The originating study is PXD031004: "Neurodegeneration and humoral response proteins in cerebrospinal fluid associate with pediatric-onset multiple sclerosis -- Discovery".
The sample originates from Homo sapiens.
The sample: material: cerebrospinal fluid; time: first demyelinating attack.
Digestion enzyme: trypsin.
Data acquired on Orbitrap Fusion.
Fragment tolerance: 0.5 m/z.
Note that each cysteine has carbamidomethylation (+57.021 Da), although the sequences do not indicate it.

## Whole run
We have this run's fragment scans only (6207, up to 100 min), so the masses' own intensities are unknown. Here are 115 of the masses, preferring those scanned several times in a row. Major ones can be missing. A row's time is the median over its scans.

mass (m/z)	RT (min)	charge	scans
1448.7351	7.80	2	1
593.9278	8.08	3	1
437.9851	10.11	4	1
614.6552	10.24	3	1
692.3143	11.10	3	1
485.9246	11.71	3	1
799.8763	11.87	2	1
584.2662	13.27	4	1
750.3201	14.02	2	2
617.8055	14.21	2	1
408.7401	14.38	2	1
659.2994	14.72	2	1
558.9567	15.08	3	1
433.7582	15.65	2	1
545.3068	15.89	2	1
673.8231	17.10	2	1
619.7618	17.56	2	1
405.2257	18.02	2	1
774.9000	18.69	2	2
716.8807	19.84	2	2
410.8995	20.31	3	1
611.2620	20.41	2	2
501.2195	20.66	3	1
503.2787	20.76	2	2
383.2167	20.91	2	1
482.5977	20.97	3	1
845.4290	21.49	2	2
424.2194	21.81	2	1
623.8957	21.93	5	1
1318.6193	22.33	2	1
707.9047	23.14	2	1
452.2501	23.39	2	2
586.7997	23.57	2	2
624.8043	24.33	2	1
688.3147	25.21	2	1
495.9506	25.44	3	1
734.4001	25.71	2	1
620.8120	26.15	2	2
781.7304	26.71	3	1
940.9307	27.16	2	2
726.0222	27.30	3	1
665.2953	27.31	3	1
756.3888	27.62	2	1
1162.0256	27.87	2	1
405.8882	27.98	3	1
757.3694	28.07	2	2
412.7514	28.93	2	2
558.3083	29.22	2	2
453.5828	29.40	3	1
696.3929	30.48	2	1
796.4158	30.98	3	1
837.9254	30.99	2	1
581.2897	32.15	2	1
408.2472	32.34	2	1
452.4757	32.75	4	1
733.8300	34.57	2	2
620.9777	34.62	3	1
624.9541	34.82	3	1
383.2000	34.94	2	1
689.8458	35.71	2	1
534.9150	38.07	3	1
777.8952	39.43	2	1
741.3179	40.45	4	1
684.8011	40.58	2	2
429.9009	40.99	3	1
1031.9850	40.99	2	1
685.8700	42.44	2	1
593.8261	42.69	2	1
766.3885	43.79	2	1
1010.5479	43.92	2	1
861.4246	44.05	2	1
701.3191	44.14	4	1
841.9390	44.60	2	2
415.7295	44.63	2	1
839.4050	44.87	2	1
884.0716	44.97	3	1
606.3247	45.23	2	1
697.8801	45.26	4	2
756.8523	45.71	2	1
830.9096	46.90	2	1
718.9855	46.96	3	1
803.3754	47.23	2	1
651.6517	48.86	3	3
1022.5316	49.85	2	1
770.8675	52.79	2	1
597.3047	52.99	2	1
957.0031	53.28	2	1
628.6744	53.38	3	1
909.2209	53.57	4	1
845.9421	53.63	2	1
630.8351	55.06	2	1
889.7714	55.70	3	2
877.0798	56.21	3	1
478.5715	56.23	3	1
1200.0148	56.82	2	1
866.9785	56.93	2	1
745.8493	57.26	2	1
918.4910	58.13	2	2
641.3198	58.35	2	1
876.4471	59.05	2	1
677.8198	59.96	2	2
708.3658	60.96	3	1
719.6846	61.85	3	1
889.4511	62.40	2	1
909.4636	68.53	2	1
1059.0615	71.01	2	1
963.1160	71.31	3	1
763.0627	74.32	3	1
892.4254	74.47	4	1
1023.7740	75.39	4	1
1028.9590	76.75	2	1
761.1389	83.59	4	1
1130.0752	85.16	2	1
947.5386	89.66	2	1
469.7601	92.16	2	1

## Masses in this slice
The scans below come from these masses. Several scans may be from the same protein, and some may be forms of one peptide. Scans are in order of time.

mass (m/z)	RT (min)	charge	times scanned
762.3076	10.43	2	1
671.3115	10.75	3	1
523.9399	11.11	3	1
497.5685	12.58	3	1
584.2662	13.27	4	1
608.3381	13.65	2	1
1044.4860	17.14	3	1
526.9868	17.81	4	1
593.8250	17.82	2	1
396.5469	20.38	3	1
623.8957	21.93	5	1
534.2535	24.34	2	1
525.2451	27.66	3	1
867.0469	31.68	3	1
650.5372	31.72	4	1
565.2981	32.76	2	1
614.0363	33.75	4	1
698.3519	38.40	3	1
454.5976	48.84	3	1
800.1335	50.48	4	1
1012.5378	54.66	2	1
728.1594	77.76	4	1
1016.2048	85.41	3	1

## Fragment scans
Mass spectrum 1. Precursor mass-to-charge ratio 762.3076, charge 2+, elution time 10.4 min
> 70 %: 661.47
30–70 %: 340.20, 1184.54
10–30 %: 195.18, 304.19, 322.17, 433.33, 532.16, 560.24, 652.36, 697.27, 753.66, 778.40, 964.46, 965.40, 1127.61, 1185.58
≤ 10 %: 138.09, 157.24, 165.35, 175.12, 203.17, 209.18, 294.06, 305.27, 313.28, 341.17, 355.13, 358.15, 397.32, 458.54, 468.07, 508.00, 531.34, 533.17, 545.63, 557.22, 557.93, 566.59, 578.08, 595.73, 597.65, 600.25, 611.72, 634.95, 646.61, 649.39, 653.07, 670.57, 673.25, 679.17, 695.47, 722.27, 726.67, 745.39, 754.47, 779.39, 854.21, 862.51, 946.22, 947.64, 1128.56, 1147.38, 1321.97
Peak identities:
ion	m/z
y2 +ER	304.19
y3 +E	433.33
y5 +SE	649.39
y6 +E	778.40
y8 +GE	964.46
y9 +Y	1127.61
y10 +G	1184.54
y11(2+) +H	661.47
y12(2+) +A	697.27
b2 +MA	203.17
b3 +H	340.20
b4 +G	397.32
b5 +Y	560.24
y1-H2O	157.24
y11-H2O(2+)	652.36
b3-H2O	322.17
a5	532.16
y1 or a2	175.12
precursor-H2O(2+)	753.66
y6 isotope	779.39
y8 isotope	965.40
y9 isotope	1128.56
y10 isotope	1185.58
Interpretation: MAHGYGEESEEER, 0.99
Protein: Secretogranin-1 (CHGB, P05060)

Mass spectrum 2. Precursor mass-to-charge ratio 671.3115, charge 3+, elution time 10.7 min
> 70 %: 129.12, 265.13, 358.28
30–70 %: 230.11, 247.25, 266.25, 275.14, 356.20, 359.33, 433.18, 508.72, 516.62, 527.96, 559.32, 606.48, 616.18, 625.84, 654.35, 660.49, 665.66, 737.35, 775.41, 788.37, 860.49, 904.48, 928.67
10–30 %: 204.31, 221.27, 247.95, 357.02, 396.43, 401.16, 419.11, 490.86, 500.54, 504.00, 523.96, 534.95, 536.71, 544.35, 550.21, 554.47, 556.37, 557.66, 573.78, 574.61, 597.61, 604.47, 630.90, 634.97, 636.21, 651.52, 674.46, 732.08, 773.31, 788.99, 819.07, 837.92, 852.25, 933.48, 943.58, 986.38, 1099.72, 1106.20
Peak identities:
ion	m/z
y2 +GK	204.31
y4 +PG	358.28
y6 +SN	559.32
y8 +DN	788.37
y10(2+) +KD	516.62
y14(2+)	732.08
y17(2+) +GSL	860.49
b5	550.21
y1-H2O	129.12
b2-H2O	275.14
b4-H2O	419.11
b7-H2O	775.41
b15-H2O(2+)	819.07
a2	265.13
precursor-H2O(3+)	665.66
Interpretation: EYGSLKDSTKDDNSNPGGK, 0.90
Protein: Secretogranin-3 (SCG3, Q8WXD2)

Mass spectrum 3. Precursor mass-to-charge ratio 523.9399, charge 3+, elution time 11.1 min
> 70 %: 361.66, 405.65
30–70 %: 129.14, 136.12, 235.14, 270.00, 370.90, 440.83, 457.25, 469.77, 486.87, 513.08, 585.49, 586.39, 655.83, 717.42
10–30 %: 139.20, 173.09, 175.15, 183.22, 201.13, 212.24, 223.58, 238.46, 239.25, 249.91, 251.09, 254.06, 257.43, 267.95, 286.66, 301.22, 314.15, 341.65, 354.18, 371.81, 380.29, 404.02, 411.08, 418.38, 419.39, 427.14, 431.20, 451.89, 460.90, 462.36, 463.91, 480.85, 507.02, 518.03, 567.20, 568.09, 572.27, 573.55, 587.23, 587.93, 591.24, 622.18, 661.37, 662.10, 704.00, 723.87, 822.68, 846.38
Peak identities:
ion	m/z
y1 +R	175.15
y4 +ANP	457.25
y5 +Q	585.49
y6(2+) +H	361.66
y11(2+)	655.83
y12(2+) +P	704.00
y12(3+)	469.77
b3-H2O	380.29
precursor-H2O(3+)	518.03
imm(Y)	136.12
Interpretation: YPHTHLVHQANPR, 0.99
Protein: Growth/differentiation factor 8 (MSTN, O14793)

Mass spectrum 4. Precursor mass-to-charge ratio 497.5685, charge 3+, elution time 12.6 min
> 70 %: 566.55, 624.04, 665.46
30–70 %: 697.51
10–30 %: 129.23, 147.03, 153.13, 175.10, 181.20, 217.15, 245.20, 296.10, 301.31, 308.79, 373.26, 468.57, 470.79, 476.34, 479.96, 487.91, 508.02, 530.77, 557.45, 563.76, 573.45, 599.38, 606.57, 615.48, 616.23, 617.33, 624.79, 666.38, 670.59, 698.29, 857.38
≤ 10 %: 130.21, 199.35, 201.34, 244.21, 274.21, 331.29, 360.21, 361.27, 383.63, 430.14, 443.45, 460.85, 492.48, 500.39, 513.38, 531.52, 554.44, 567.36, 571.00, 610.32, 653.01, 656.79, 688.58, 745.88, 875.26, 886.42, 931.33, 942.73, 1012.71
Peak identities:
ion	m/z
y1 +R	175.10
y2 +R	331.29
y3 +V	430.14
y4(2+) +G	244.21
y5 +E	616.23
y6(2+) +E	373.26
y9(2+) +SVE	530.77
y10(2+) +A	566.55
y11(2+) +D	624.04
y12(2+) +M[Oxidation]	697.51
b2 +PM[Oxidation]	245.20
b3 +D	360.21
b6 +ASV	617.33
b8 +EE	875.26
y10-H2O(2+)	557.45
y12-H2O(2+)	688.58
a2	217.15
y5-NH3 or b6-H2O	599.38
b8-H2O or y7-NH3	857.38
Interpretation: PM[Oxidation]DASVEEEGVRR, 0.98
Protein: Cystatin-C (CST3, P01034)

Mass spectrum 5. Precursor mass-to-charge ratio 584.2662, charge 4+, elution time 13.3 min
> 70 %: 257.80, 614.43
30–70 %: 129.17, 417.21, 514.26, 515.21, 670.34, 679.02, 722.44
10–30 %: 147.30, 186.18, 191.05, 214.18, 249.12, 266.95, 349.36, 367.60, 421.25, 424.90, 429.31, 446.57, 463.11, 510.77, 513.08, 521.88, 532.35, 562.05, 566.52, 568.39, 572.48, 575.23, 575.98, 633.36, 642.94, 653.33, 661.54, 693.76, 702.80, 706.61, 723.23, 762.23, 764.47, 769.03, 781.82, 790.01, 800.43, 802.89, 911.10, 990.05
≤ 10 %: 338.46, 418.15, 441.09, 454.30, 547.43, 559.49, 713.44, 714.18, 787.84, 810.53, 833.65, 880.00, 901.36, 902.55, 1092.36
Peak identities:
ion	m/z
y4	417.21
y5 +P	514.26
y5(2+)	257.80
y11(2+)	614.43
y12(2+) +E	679.02
y13(2+) +S	722.44
y16(2+) +GEE	880.00
y18(2+) +GY	990.05
b5	575.98
b6 +G	633.36
b7 +E	762.23
b14(2+)	790.01
b16(2+) +LE	911.10
y2-H2O	214.18
a2	191.05
y4 isotope	418.15
Interpretation: M[Oxidation]AHGYGEESEEERGLEPGKGR, 0.99
Protein: Secretogranin-1 (CHGB, P05060)

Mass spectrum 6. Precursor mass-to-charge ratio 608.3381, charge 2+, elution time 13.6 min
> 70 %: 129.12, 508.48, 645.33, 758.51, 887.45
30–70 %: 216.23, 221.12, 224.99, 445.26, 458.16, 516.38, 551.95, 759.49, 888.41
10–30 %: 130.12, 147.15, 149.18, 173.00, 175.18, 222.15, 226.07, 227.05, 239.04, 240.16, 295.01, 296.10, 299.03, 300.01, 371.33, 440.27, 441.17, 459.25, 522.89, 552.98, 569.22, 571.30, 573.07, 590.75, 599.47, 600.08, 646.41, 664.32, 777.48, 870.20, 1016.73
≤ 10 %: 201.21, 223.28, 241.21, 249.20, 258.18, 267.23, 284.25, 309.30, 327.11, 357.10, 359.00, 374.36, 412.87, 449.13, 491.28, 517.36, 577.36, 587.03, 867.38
Peak identities:
ion	m/z
y1 +R	175.18
y3 +QA	374.36
y4 +A	445.26
y5 +A	516.38
y6 +Q[Deamidated]	645.33
y7 +L	758.51
y8 +E	887.45
y9(2+) +K	508.48
y10(2+) +S	551.95
b2 +LS	201.21
b4 +KE	458.16
b5 +L	571.30
y3-NH3	357.10
b4-H2O	440.27
b8-H2O(2+)	412.87
a2	173.00
precursor-H2O(2+)	599.47
b4 isotope	459.25
y5 isotope	517.36
y6 isotope	646.41
y7 isotope	759.49
y8 isotope	888.41
Interpretation: LSKELQ[Deamidated]AAQAR, 0.98
Protein: Apolipoprotein E (APOE, P02649)

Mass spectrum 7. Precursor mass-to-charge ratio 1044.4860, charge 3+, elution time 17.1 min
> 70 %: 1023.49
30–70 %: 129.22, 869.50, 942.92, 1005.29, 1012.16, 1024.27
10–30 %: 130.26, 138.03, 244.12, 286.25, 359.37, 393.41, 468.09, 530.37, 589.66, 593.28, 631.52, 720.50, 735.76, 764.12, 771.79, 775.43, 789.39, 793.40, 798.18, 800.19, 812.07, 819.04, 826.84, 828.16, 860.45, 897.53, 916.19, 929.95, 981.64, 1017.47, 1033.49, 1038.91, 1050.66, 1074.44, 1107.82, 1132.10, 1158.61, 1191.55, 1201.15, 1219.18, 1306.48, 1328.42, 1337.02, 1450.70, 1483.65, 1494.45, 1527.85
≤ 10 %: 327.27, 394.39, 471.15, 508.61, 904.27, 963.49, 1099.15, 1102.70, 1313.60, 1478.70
Peak identities:
ion	m/z
y6	735.76
y13(2+)	764.12
y15(2+) +GA	828.16
y25(2+)	1337.02
b7	789.39
b12(2+)	631.52
y1-H2O	129.22
precursor-H2O(3+)	1038.91
Interpretation: EDSKEAEKSGEATDGARPQALPEPM[Oxidation]QESK, 0.90
Protein: Chromogranin-A (CHGA, P10645)

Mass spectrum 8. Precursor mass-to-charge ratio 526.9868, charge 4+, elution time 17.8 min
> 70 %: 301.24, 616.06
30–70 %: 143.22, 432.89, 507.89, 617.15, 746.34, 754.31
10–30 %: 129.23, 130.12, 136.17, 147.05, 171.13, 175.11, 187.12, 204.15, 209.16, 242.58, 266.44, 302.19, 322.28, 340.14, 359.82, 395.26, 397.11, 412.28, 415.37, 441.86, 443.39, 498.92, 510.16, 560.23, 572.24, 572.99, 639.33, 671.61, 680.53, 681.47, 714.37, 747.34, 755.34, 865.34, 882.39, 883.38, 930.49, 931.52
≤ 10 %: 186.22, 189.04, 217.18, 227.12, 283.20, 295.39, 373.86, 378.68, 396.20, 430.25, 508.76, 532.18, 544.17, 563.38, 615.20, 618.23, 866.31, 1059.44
Against scan 1, the neutral mass is about 581.32 Da heavier. Shared peaks include that scan's b3, b4 and b5.
Peak identities:
ion	m/z
y1 +K	147.05
y2 +G	204.15
y3 +P	301.24
y4 +E	430.25
y8(2+)	443.39
y9(2+) +E	507.89
y10(2+) +E	572.24
y11(2+) +S	616.06
y12(2+) +E	680.53
b3 +MAH	340.14
b4 +G	397.11
b5 +Y	560.23
b7 +GE	746.34
b7(2+)	373.86
y1-NH3	130.12
y2-NH3	187.12
y3-H2O	283.20
y4-H2O	412.28
a2	175.11
imm(Y)	136.17
b7 isotope	747.34
Interpretation: MAHGYGEESEEERGLEPGK, 0.99
Protein: Secretogranin-1 (CHGB, P05060)

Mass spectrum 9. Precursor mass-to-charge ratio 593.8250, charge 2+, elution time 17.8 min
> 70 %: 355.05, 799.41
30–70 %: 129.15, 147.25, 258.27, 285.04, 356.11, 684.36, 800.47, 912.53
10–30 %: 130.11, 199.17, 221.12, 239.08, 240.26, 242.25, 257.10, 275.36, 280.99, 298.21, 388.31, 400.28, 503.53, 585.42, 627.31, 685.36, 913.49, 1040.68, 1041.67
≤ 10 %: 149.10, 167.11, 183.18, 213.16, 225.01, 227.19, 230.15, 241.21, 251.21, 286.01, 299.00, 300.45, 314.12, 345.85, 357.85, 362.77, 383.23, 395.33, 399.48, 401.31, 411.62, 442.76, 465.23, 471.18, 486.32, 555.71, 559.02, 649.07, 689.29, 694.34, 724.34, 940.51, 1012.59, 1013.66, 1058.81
Peak identities:
ion	m/z
y1 +K	147.25
y2 +Q	275.36
y3 +L	388.31
y4 +D	503.53
y6 +AD	689.29
b2 +LL	227.19
b3 +R	383.23
b6 +DAD	684.36
b7 +D	799.41
b7(2+)	400.28
b8 +L	912.53
b9 +Q	1040.68
y1-H2O	129.15
y2-H2O	257.10
y2-NH3	258.27
y4-NH3	486.32
a2	199.17
a9	1012.59
b6 isotope	685.36
b7 isotope	800.47
b8 isotope	913.49
b9 isotope	1041.67
Interpretation: LLRDADDLQK, 0.90
Protein: Apolipoprotein E (APOE, P02649)

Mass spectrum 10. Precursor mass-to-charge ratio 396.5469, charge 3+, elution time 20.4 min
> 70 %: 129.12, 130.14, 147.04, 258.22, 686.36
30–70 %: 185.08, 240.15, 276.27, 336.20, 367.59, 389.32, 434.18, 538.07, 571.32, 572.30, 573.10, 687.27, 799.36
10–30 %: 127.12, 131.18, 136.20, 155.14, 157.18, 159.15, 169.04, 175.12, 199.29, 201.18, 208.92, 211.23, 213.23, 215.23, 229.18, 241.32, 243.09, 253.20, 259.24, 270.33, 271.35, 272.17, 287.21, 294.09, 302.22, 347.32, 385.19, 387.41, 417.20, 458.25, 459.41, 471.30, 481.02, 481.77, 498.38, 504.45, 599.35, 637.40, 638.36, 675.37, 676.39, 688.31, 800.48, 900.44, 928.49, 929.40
Peak identities:
ion	m/z
y1 +K	147.04
y2 +E	276.27
y3 +L	389.32
y4 +D	504.45
b7	799.36
a2	229.18
b2(2+) or y1-H2O	129.12
b7 isotope	800.48
Interpretation: QKGQLEDLEK, 0.98
Protein: Girdin (CCDC88A, Q3V6T2)

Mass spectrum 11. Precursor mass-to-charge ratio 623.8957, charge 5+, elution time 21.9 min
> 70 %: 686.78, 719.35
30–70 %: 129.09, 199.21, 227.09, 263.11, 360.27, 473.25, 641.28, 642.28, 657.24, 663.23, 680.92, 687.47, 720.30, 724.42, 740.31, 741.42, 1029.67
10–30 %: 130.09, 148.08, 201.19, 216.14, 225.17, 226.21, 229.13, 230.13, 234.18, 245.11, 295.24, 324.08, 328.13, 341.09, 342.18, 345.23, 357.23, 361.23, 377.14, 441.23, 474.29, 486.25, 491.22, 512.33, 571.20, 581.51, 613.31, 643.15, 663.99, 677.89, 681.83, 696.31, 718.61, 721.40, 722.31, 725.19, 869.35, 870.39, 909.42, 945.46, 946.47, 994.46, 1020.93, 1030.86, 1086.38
Peak identities:
ion	m/z
y2 +SK	234.18
y4 +QE	491.22
y6 +PM	719.35
y6(2+)	360.27
y8 +PE	945.46
y12(2+)	677.89
b2 +ED	245.11
b5(2+) +SKE	295.24
b19(3+)	663.23
b20(2+) +A	1029.67
b20(3+)	686.78
b21(2+) +L	1086.38
b21(3+)	724.42
y1-H2O	129.09
y2-H2O	216.14
y3-H2O	345.23
b2-H2O	227.09
b5-H2O	571.20
y8(2+) or y4-H2O	473.25
y6 isotope	720.30
y8 isotope	946.47
Interpretation: EDSKEAEKSGEATDGARPQALPEPMQESK, 0.90
Protein: Chromogranin-A (CHGA, P10645)

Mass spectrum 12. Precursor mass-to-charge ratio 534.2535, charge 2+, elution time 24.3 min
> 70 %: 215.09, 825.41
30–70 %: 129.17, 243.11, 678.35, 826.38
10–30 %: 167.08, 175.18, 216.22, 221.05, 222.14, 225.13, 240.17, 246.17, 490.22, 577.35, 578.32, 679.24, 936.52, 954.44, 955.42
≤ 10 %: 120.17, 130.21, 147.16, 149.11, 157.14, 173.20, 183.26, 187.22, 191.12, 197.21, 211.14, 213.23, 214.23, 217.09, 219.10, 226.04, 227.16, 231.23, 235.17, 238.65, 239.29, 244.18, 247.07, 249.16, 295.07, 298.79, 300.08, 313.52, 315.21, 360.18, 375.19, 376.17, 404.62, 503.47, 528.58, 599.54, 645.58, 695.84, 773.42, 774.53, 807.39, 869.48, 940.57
Peak identities:
ion	m/z
y1 +R	175.18
y2 +A	246.17
y3 +Q[Deamidated]	375.19
y4 +D	490.22
y5 +S	577.35
y6 +T	678.35
y7 +F	825.41
y8 +E	954.44
b2 +IE	243.11
b5 +FTS	578.32
y1-H2O	157.14
y7-H2O	807.39
y8-H2O	936.52
b2-H2O	225.13
a2	215.09
imm(F)	120.17
y6 isotope	679.24
y7 isotope	826.38
y8 isotope	955.42
Interpretation: IEFTSDQ[Deamidated]AR, 0.98
Protein: Seizure 6-like protein (SEZ6L, Q9BYH1)

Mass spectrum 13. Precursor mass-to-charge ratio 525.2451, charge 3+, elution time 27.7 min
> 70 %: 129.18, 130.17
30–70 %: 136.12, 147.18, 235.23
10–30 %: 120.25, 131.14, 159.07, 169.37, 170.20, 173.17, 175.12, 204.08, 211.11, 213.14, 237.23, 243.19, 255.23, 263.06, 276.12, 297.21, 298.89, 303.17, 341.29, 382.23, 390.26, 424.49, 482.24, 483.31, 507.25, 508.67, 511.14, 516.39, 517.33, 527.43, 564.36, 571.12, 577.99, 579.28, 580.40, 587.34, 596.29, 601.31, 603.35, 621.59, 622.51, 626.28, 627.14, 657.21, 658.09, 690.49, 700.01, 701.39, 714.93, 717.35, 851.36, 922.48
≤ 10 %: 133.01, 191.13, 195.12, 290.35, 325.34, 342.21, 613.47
Peak identities:
ion	m/z
y1 +R	175.12
y9	851.36
y10 +A	922.48
b2 +AG	129.18
Interpretation: AGQM[Oxidation]M[Oxidation]TASPSPGPGPR, 0.55
Protein: Synaptopodin (SYNPO, Q8N3V7), if the peptide is right

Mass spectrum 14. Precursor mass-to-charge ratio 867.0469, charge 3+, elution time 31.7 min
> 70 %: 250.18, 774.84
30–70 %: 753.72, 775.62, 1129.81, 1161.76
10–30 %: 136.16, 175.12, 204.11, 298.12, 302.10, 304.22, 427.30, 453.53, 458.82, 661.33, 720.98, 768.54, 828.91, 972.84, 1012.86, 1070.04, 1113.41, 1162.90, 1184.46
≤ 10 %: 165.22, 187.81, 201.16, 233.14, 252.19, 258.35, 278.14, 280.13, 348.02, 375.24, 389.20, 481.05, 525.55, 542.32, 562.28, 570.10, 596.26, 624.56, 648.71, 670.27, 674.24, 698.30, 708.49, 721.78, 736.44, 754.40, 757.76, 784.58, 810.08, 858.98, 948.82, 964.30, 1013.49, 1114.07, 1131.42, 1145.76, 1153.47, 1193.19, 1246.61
Relative to scan 1, the neutral mass is about 1075.52 Da heavier. Shared peaks include scan 1's y2, y8, y10 and y11(2+).
Peak identities:
ion	m/z
y1 +R	175.12
y2 +E	304.22
y4 +EE	562.28
y8	964.30
y10 +GY	1184.46
y11(2+) +H	661.33
y16(2+)	948.82
y17(2+) +E	1012.86
y19(2+) +SL	1113.41
y20(2+) +P	1161.76
y20(3+)	774.84
b2 +NY	278.14
b3 +P	375.24
b12(2+)	708.49
a2	250.18
imm(Y)	136.16
Interpretation: NYPSLELDKM[Oxidation]AHGYGEESEEER, 0.99
Protein: Secretogranin-1 (CHGB, P05060)

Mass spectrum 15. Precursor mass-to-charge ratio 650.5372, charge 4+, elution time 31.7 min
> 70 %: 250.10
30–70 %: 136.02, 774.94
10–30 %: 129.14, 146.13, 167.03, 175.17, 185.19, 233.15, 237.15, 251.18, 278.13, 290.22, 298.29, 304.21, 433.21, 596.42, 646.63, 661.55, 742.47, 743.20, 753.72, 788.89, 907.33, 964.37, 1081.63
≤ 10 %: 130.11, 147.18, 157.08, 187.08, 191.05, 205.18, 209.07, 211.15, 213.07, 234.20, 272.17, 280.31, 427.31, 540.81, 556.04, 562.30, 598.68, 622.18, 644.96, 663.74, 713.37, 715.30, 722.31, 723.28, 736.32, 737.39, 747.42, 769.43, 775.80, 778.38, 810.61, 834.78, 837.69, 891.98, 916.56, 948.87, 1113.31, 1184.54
The same neutral mass as scan 14, at another charge and at about the same time. The peaks in common include scan 14's y2, y4, y8, y10, y11(2+), y16(2+), y19(2+) and y20(3+).
Peak identities:
ion	m/z
y1 +R	175.17
y2 +E	304.21
y3 +E	433.21
y4 +E	562.30
y6 +ES	778.38
y7 +E	907.33
y8 +G	964.37
y10 +GY	1184.54
y11(2+) +H	661.55
y14(2+) +KM[Oxidation]A	834.78
y15(2+) +D	891.98
y16(2+) +L	948.87
y18(3+) +LE	713.37
y19(2+) +S	1113.31
y19(3+)	742.47
y20(3+) +P	774.94
b2 +NY	278.13
y1-H2O	157.08
a2	250.10
imm(Y)	136.02
Interpretation: NYPSLELDKM[Oxidation]AHGYGEESEEER, 0.99
Protein: Secretogranin-1 (CHGB, P05060)

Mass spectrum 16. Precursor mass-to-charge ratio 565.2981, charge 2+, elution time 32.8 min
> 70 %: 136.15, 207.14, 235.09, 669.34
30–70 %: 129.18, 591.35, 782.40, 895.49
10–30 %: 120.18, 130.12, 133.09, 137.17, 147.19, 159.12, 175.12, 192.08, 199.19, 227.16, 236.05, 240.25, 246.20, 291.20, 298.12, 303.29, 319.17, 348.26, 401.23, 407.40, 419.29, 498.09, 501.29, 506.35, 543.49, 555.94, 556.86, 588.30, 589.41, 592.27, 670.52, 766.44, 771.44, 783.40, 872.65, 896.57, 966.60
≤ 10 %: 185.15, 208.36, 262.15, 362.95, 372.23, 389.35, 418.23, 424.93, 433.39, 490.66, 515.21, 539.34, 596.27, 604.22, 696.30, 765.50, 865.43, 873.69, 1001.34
Peak identities:
ion	m/z
y1 +K	147.19
y3 +GS	291.20
y4 +Q	419.29
y5 +S	506.35
y6 +Y	669.34
y7 +L	782.40
y8 +L	895.49
y9 +A	966.60
b2 +YA	235.09
b3 +L	348.26
y1-H2O	129.18
y4-H2O	401.23
a2	207.14
a4	433.39
y6 isotope	670.52
y7 isotope	783.40
Interpretation: YALLYSQGSK, 0.99
Protein: Prostaglandin-H2 D-isomerase (PTGDS, P41222)

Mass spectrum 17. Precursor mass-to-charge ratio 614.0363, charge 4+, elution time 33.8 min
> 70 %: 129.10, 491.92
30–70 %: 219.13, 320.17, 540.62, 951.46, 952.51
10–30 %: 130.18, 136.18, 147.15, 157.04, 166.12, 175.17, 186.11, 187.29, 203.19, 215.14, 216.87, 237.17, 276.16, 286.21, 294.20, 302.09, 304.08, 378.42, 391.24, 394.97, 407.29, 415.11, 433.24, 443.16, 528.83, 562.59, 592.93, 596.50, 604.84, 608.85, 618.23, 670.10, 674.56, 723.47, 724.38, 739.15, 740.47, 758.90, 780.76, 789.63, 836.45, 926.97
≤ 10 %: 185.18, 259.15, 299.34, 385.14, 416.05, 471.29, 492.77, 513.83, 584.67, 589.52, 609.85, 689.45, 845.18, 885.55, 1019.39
Peak identities:
ion	m/z
y1 +R	175.17
y5	618.23
y6(2+) +H	378.42
y9(2+) +DGE	528.83
y10(2+) +K	592.93
y11(2+) +Y	674.56
y13(2+) +LV	780.76
y14(2+) +E	845.18
y20(3+)	789.63
b2 +SD	203.19
b3 +T	304.08
a3	276.16
y2-NH3 or b3-H2O	286.21
imm(Y)	136.18
Interpretation: SDTIANYELVYKDGEHGEEQR, 0.99
Protein: Receptor-type tyrosine-protein phosphatase delta (PTPRD, P23468)

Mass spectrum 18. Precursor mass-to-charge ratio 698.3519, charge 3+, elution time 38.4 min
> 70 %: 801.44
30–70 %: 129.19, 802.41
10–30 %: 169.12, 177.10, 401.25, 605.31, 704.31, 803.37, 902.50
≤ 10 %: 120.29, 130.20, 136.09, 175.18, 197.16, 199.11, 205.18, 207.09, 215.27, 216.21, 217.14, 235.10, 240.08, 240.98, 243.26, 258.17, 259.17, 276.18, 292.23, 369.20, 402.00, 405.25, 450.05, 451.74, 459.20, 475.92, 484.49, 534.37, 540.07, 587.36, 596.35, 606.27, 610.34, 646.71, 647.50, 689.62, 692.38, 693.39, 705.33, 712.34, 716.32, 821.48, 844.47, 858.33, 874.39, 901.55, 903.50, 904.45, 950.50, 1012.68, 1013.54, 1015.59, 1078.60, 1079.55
Peak identities:
ion	m/z
y1 +R	175.18
y2 +T	276.18
y3 +E	405.25
y4 +E	534.37
y5 +A	605.31
y6 +V	704.31
y7 +P	801.44
y7(2+)	401.25
y8 +T	902.50
y8(2+)	451.74
y9 +L	1015.59
b2 +AY	235.10
b6	692.38
b7 +E	821.48
b8 +E	950.50
b9 +Q	1078.60
b10(2+) +L	596.35
y2-H2O	258.17
a2	207.09
imm(Y)	136.09
y5 isotope	606.27
b6 isotope	693.39
y6 isotope	705.33
y7 isotope	802.41
y8 isotope	903.50
Interpretation: AYKSELEEQLTPVAEETR, 0.99
Protein: Apolipoprotein E (APOE, P02649)

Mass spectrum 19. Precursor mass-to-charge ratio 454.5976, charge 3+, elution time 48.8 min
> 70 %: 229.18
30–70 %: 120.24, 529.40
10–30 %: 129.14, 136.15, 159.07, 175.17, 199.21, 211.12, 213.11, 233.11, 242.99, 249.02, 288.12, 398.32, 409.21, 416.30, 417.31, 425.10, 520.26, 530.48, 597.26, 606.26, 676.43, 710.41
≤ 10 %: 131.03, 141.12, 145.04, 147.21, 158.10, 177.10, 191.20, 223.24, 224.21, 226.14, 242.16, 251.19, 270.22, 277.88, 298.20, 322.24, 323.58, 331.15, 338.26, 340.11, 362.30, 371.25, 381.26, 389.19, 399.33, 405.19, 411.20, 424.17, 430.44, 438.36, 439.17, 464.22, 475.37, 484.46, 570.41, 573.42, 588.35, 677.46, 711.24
Peak identities:
ion	m/z
y1 +R	175.17
y2 +L	288.12
y3 +Q	416.30
y4 +L	529.40
y5 +F	676.43
b5	573.42
y1-NH3	158.10
y2-H2O	270.22
y3-H2O	398.32
imm(F)	120.24
y4 isotope	530.48
y5 isotope	677.46
Interpretation: EKEVSIFLQLR, 0.99
Protein: Protocadherin Fat 2 (FAT2, Q9NYQ8)

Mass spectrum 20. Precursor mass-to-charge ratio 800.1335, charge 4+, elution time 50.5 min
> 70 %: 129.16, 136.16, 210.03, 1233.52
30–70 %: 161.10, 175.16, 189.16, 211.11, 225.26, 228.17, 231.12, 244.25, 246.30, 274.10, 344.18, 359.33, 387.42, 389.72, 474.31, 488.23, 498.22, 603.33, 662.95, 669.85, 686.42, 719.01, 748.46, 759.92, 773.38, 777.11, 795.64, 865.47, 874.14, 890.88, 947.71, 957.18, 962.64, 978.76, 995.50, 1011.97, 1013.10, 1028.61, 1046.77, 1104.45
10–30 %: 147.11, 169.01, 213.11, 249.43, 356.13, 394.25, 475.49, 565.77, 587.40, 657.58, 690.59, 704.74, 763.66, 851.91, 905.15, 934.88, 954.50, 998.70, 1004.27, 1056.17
Peak identities:
ion	m/z
y1 +R	175.16
y3 +WH	498.22
y5 +GM	686.42
y6 +S	773.38
y6(2+)	387.42
y21(2+)	1233.52
y22(3+) +K	865.47
b2 +TS	189.16
b3 +G	246.30
b4 +I	359.33
b3-H2O	228.17
b6-H2O	587.40
a2	161.10
y26(3+) or y17-NH3(2+)	1004.27
imm(Y)	136.16
Interpretation: TSGIFVKPVNMDNLEKETNSGYSGMWHR, 0.99
Protein: Exostosin-like 2 (EXTL2, Q9UBQ6)

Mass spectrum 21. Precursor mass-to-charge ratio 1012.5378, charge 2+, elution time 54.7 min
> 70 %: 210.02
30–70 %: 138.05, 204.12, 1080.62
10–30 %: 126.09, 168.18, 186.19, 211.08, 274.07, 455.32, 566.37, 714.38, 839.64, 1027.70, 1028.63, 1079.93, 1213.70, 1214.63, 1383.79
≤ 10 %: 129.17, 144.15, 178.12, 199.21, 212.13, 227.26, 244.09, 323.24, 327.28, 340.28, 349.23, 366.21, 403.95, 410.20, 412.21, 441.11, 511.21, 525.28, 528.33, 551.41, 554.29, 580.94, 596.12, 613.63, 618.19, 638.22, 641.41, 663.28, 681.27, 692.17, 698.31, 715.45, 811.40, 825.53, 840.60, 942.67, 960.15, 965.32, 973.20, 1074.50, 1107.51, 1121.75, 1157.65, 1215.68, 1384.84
Peak identities:
ion	m/z
y6	714.38
y9 +PSE	1027.70
y11 +GE	1213.70
y13 +GI	1383.79
b2 +VV	199.21
b4 +AG	327.28
b6 +NS	528.33
b7 +I	641.41
b8 +G	698.31
b9 +I	811.40
y7-H2O	825.53
b6-NH3	511.21
y6 isotope	715.45
y9 isotope	1028.63
y11 isotope	1214.63
y13 isotope	1384.84
Interpretation: VVAGNSIGIGEPSEPSELLR, 0.90
Protein: Contactin-6 (CNTN6, Q9UQ52)

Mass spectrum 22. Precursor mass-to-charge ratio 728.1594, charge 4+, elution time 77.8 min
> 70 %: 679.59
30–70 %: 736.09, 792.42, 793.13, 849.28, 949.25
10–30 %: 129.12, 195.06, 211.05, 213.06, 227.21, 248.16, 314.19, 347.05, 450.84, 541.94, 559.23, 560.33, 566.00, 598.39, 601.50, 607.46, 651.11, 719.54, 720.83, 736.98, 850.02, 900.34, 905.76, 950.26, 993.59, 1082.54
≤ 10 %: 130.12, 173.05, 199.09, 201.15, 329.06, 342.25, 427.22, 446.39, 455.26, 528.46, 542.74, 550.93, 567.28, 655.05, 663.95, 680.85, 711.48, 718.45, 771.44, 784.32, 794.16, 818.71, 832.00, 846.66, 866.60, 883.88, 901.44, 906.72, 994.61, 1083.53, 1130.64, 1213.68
Peak identities:
ion	m/z
y2 +TK	248.16
y3 +V	347.05
y6 +GQW	718.45
y8 +FK	993.59
y9 +H	1130.64
y9(2+)	566.00
y10(2+) +A	601.50
y11(2+) +V	651.11
y12(2+) +G	679.59
y13(2+) +L	736.09
y14(2+) +L	792.42
y15(2+) +L	849.28
y16(2+) +I	905.76
y17(2+) +S	949.25
b4	446.39
b5 +I	559.23
b7 +PD	771.44
b8 +E	900.34
b8(2+)	450.84
b10(2+) +IS	550.93
b11 +I	1213.68
b11(2+)	607.46
b12(2+) +L	663.95
b13(2+) +L	720.83
y1-H2O	129.12
b10-H2O	1082.54
b13-H2O(2+)	711.48
y3-H2O or b6(2+)	329.06
b5 isotope	560.33
b8 isotope	901.44
y8 isotope	994.61
Interpretation: STKEIPDEISILLLGVAHFKGQWVTK, 0.99
Protein: Pigment epithelium-derived factor (SERPINF1, P36955)

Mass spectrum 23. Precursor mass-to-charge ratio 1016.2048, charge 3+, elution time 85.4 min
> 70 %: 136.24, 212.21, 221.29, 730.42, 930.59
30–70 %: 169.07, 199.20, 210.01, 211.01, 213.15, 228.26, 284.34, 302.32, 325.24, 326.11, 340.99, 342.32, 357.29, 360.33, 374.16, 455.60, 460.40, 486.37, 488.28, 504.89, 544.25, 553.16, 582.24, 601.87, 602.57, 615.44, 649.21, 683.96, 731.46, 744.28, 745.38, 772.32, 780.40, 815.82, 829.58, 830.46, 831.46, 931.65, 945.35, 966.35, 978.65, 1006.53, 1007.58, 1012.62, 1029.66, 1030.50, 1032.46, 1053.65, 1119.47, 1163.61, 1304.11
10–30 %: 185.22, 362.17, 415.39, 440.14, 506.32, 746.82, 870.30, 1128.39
Peak identities:
ion	m/z
y3 +NLK	374.16
y5 +GL	544.25
y7 +GE	730.42
y8 +V	829.58
y9 +T	930.59
y10 +V	1029.66
b2 +VV	199.20
b5 +ESA	486.37
b6 +Y	649.21
b11	1163.61
b17(2+)	945.35
b4 or y8(2+)	415.39
imm(Y)	136.24
y7 isotope	731.46
y8 isotope	830.46
y9 isotope	931.65
Interpretation: VVESAYLNLSSEQNLIQEVTVGEGLNLK, 0.90
Protein: Macrophage colony-stimulating factor 1 receptor (CSF1R, P07333)

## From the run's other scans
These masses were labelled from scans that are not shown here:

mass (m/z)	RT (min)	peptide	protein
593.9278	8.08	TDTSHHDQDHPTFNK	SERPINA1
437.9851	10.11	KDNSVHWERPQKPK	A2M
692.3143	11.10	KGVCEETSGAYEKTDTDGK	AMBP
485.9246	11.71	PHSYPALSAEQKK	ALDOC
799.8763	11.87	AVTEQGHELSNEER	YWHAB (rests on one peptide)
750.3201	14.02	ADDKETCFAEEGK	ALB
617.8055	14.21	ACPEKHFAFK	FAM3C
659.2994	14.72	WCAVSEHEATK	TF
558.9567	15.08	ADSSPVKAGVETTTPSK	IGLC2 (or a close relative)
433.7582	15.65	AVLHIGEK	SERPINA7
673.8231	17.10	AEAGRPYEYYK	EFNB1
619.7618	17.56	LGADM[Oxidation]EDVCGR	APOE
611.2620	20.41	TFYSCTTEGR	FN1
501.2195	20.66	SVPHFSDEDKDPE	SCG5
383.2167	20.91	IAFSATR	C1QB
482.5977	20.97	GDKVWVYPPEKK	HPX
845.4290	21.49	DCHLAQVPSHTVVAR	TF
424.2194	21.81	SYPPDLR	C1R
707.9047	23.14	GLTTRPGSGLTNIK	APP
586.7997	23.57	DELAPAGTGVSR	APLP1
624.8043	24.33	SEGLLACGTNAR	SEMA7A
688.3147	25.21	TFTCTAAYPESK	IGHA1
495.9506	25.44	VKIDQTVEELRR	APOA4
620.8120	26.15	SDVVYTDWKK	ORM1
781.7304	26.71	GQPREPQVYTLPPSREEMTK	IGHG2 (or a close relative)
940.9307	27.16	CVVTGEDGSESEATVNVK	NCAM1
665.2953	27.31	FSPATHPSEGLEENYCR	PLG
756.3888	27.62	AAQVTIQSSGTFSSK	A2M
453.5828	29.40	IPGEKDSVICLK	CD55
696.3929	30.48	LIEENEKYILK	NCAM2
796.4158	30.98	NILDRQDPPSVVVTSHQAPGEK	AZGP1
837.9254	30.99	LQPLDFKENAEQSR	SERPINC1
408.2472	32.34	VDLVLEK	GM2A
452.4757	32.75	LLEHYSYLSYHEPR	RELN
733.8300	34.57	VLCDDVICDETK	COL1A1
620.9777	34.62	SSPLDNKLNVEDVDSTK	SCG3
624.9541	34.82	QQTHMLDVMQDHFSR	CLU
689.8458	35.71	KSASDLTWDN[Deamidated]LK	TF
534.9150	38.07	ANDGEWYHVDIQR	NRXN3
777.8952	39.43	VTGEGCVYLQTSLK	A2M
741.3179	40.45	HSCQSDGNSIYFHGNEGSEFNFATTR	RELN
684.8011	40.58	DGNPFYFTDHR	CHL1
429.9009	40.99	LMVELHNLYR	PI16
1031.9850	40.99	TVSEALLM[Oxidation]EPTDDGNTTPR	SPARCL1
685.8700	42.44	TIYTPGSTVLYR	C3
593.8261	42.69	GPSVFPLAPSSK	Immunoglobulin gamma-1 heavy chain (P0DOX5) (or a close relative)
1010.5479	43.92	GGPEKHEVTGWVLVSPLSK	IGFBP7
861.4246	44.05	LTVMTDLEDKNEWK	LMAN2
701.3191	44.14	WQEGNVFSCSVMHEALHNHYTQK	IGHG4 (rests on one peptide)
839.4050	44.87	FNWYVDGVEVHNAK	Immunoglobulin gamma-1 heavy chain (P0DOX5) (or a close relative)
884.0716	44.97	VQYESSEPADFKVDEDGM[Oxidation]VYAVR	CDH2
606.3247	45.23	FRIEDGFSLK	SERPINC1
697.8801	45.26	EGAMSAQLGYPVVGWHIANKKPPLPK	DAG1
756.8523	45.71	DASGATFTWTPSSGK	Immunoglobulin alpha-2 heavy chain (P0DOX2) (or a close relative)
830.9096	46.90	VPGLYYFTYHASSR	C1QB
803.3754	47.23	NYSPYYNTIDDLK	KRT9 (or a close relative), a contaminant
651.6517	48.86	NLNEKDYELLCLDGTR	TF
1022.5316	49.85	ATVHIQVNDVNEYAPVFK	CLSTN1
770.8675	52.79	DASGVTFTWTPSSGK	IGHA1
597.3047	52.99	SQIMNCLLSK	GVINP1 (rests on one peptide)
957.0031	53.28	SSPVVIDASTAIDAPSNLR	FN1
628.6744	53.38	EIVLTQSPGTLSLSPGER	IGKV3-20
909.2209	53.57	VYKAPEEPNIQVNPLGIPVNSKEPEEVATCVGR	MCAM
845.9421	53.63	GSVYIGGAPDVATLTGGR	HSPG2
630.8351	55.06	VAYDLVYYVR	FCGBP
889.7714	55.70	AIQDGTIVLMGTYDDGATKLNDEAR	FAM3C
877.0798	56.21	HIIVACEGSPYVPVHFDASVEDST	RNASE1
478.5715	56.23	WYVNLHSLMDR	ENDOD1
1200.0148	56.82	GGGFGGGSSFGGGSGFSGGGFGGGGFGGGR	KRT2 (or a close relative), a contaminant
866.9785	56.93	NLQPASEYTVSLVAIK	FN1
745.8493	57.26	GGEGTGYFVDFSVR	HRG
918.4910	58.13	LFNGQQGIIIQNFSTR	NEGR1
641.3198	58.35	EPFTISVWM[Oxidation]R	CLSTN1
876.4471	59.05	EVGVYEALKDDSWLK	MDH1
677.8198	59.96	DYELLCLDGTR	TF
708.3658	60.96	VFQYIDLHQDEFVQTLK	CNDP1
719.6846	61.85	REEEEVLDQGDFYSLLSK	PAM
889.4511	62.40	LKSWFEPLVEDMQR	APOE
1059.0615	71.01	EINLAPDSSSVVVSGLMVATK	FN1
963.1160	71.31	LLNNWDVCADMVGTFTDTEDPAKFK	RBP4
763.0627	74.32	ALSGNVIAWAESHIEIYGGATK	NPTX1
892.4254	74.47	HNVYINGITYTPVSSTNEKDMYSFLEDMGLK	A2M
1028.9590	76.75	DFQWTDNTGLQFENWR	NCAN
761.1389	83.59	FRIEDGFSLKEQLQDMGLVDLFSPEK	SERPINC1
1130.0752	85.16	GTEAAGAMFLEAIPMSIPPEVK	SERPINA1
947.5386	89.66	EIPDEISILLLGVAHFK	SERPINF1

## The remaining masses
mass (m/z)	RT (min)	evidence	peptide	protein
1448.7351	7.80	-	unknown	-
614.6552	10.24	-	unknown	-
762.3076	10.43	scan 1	MAHGYGEESEEER	CHGB
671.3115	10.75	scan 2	EYGSLKDSTKDDNSNPGGK	SCG3
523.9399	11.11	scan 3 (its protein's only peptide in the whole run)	YPHTHLVHQANPR	MSTN (rests on one peptide)
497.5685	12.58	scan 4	PM[Oxidation]DASVEEEGVRR	CST3
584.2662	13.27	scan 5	M[Oxidation]AHGYGEESEEERGLEPGKGR	CHGB
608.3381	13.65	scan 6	LSKELQ[Deamidated]AAQAR	APOE
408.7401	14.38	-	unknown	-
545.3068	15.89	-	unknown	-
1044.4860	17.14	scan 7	EDSKEAEKSGEATDGARPQALPEPM[Oxidation]QESK	CHGA
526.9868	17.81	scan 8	MAHGYGEESEEERGLEPGK	CHGB
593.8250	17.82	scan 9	LLRDADDLQK	APOE
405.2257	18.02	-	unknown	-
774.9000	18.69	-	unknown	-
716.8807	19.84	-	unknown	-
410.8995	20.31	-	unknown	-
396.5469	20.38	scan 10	QKGQLEDLEK	CCDC88A
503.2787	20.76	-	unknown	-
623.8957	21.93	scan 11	EDSKEAEKSGEATDGARPQALPEPMQESK	CHGA
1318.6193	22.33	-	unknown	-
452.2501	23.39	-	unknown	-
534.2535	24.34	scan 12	IEFTSDQ[Deamidated]AR	SEZ6L
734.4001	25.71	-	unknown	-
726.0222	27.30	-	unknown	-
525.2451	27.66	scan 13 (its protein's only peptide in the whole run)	AGQM[Oxidation]M[Oxidation]TASPSPGPGPR (uncertain)	SYNPO, if the peptide is right (rests on one peptide)
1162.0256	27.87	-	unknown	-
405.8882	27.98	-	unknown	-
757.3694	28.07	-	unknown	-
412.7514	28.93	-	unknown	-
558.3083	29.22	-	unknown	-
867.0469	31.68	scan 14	NYPSLELDKM[Oxidation]AHGYGEESEEER	CHGB
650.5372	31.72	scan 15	NYPSLELDKM[Oxidation]AHGYGEESEEER	CHGB
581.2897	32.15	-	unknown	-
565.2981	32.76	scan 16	YALLYSQGSK	PTGDS
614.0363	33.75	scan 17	SDTIANYELVYKDGEHGEEQR	PTPRD
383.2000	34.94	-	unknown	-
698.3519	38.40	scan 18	AYKSELEEQLTPVAEETR	APOE
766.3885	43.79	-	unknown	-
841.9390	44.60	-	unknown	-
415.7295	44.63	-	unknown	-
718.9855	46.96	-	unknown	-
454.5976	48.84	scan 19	EKEVSIFLQLR	FAT2
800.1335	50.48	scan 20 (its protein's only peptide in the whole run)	TSGIFVKPVNMDNLEKETNSGYSGMWHR	EXTL2 (rests on one peptide)
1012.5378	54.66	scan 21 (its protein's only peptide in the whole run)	VVAGNSIGIGEPSEPSELLR	CNTN6 (rests on one peptide)
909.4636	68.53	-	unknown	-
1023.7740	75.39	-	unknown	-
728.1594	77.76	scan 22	STKEIPDEISILLLGVAHFKGQWVTK	SERPINF1
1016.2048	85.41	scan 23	VVESAYLNLSSEQNLIQEVTVGEGLNLK	CSF1R
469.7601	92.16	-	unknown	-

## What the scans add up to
- Scans 1, 5, 8, 14 and 15: 4 peptides of Secretogranin-1 (CHGB, P05060). These scans cover residues 388-417 of its 677 residues.
- Scans 6, 9 and 18: 3 peptides of Apolipoprotein E (APOE, P02649). These scans cover residues 91-108, 111-121 and 166-175 of its 317 residues.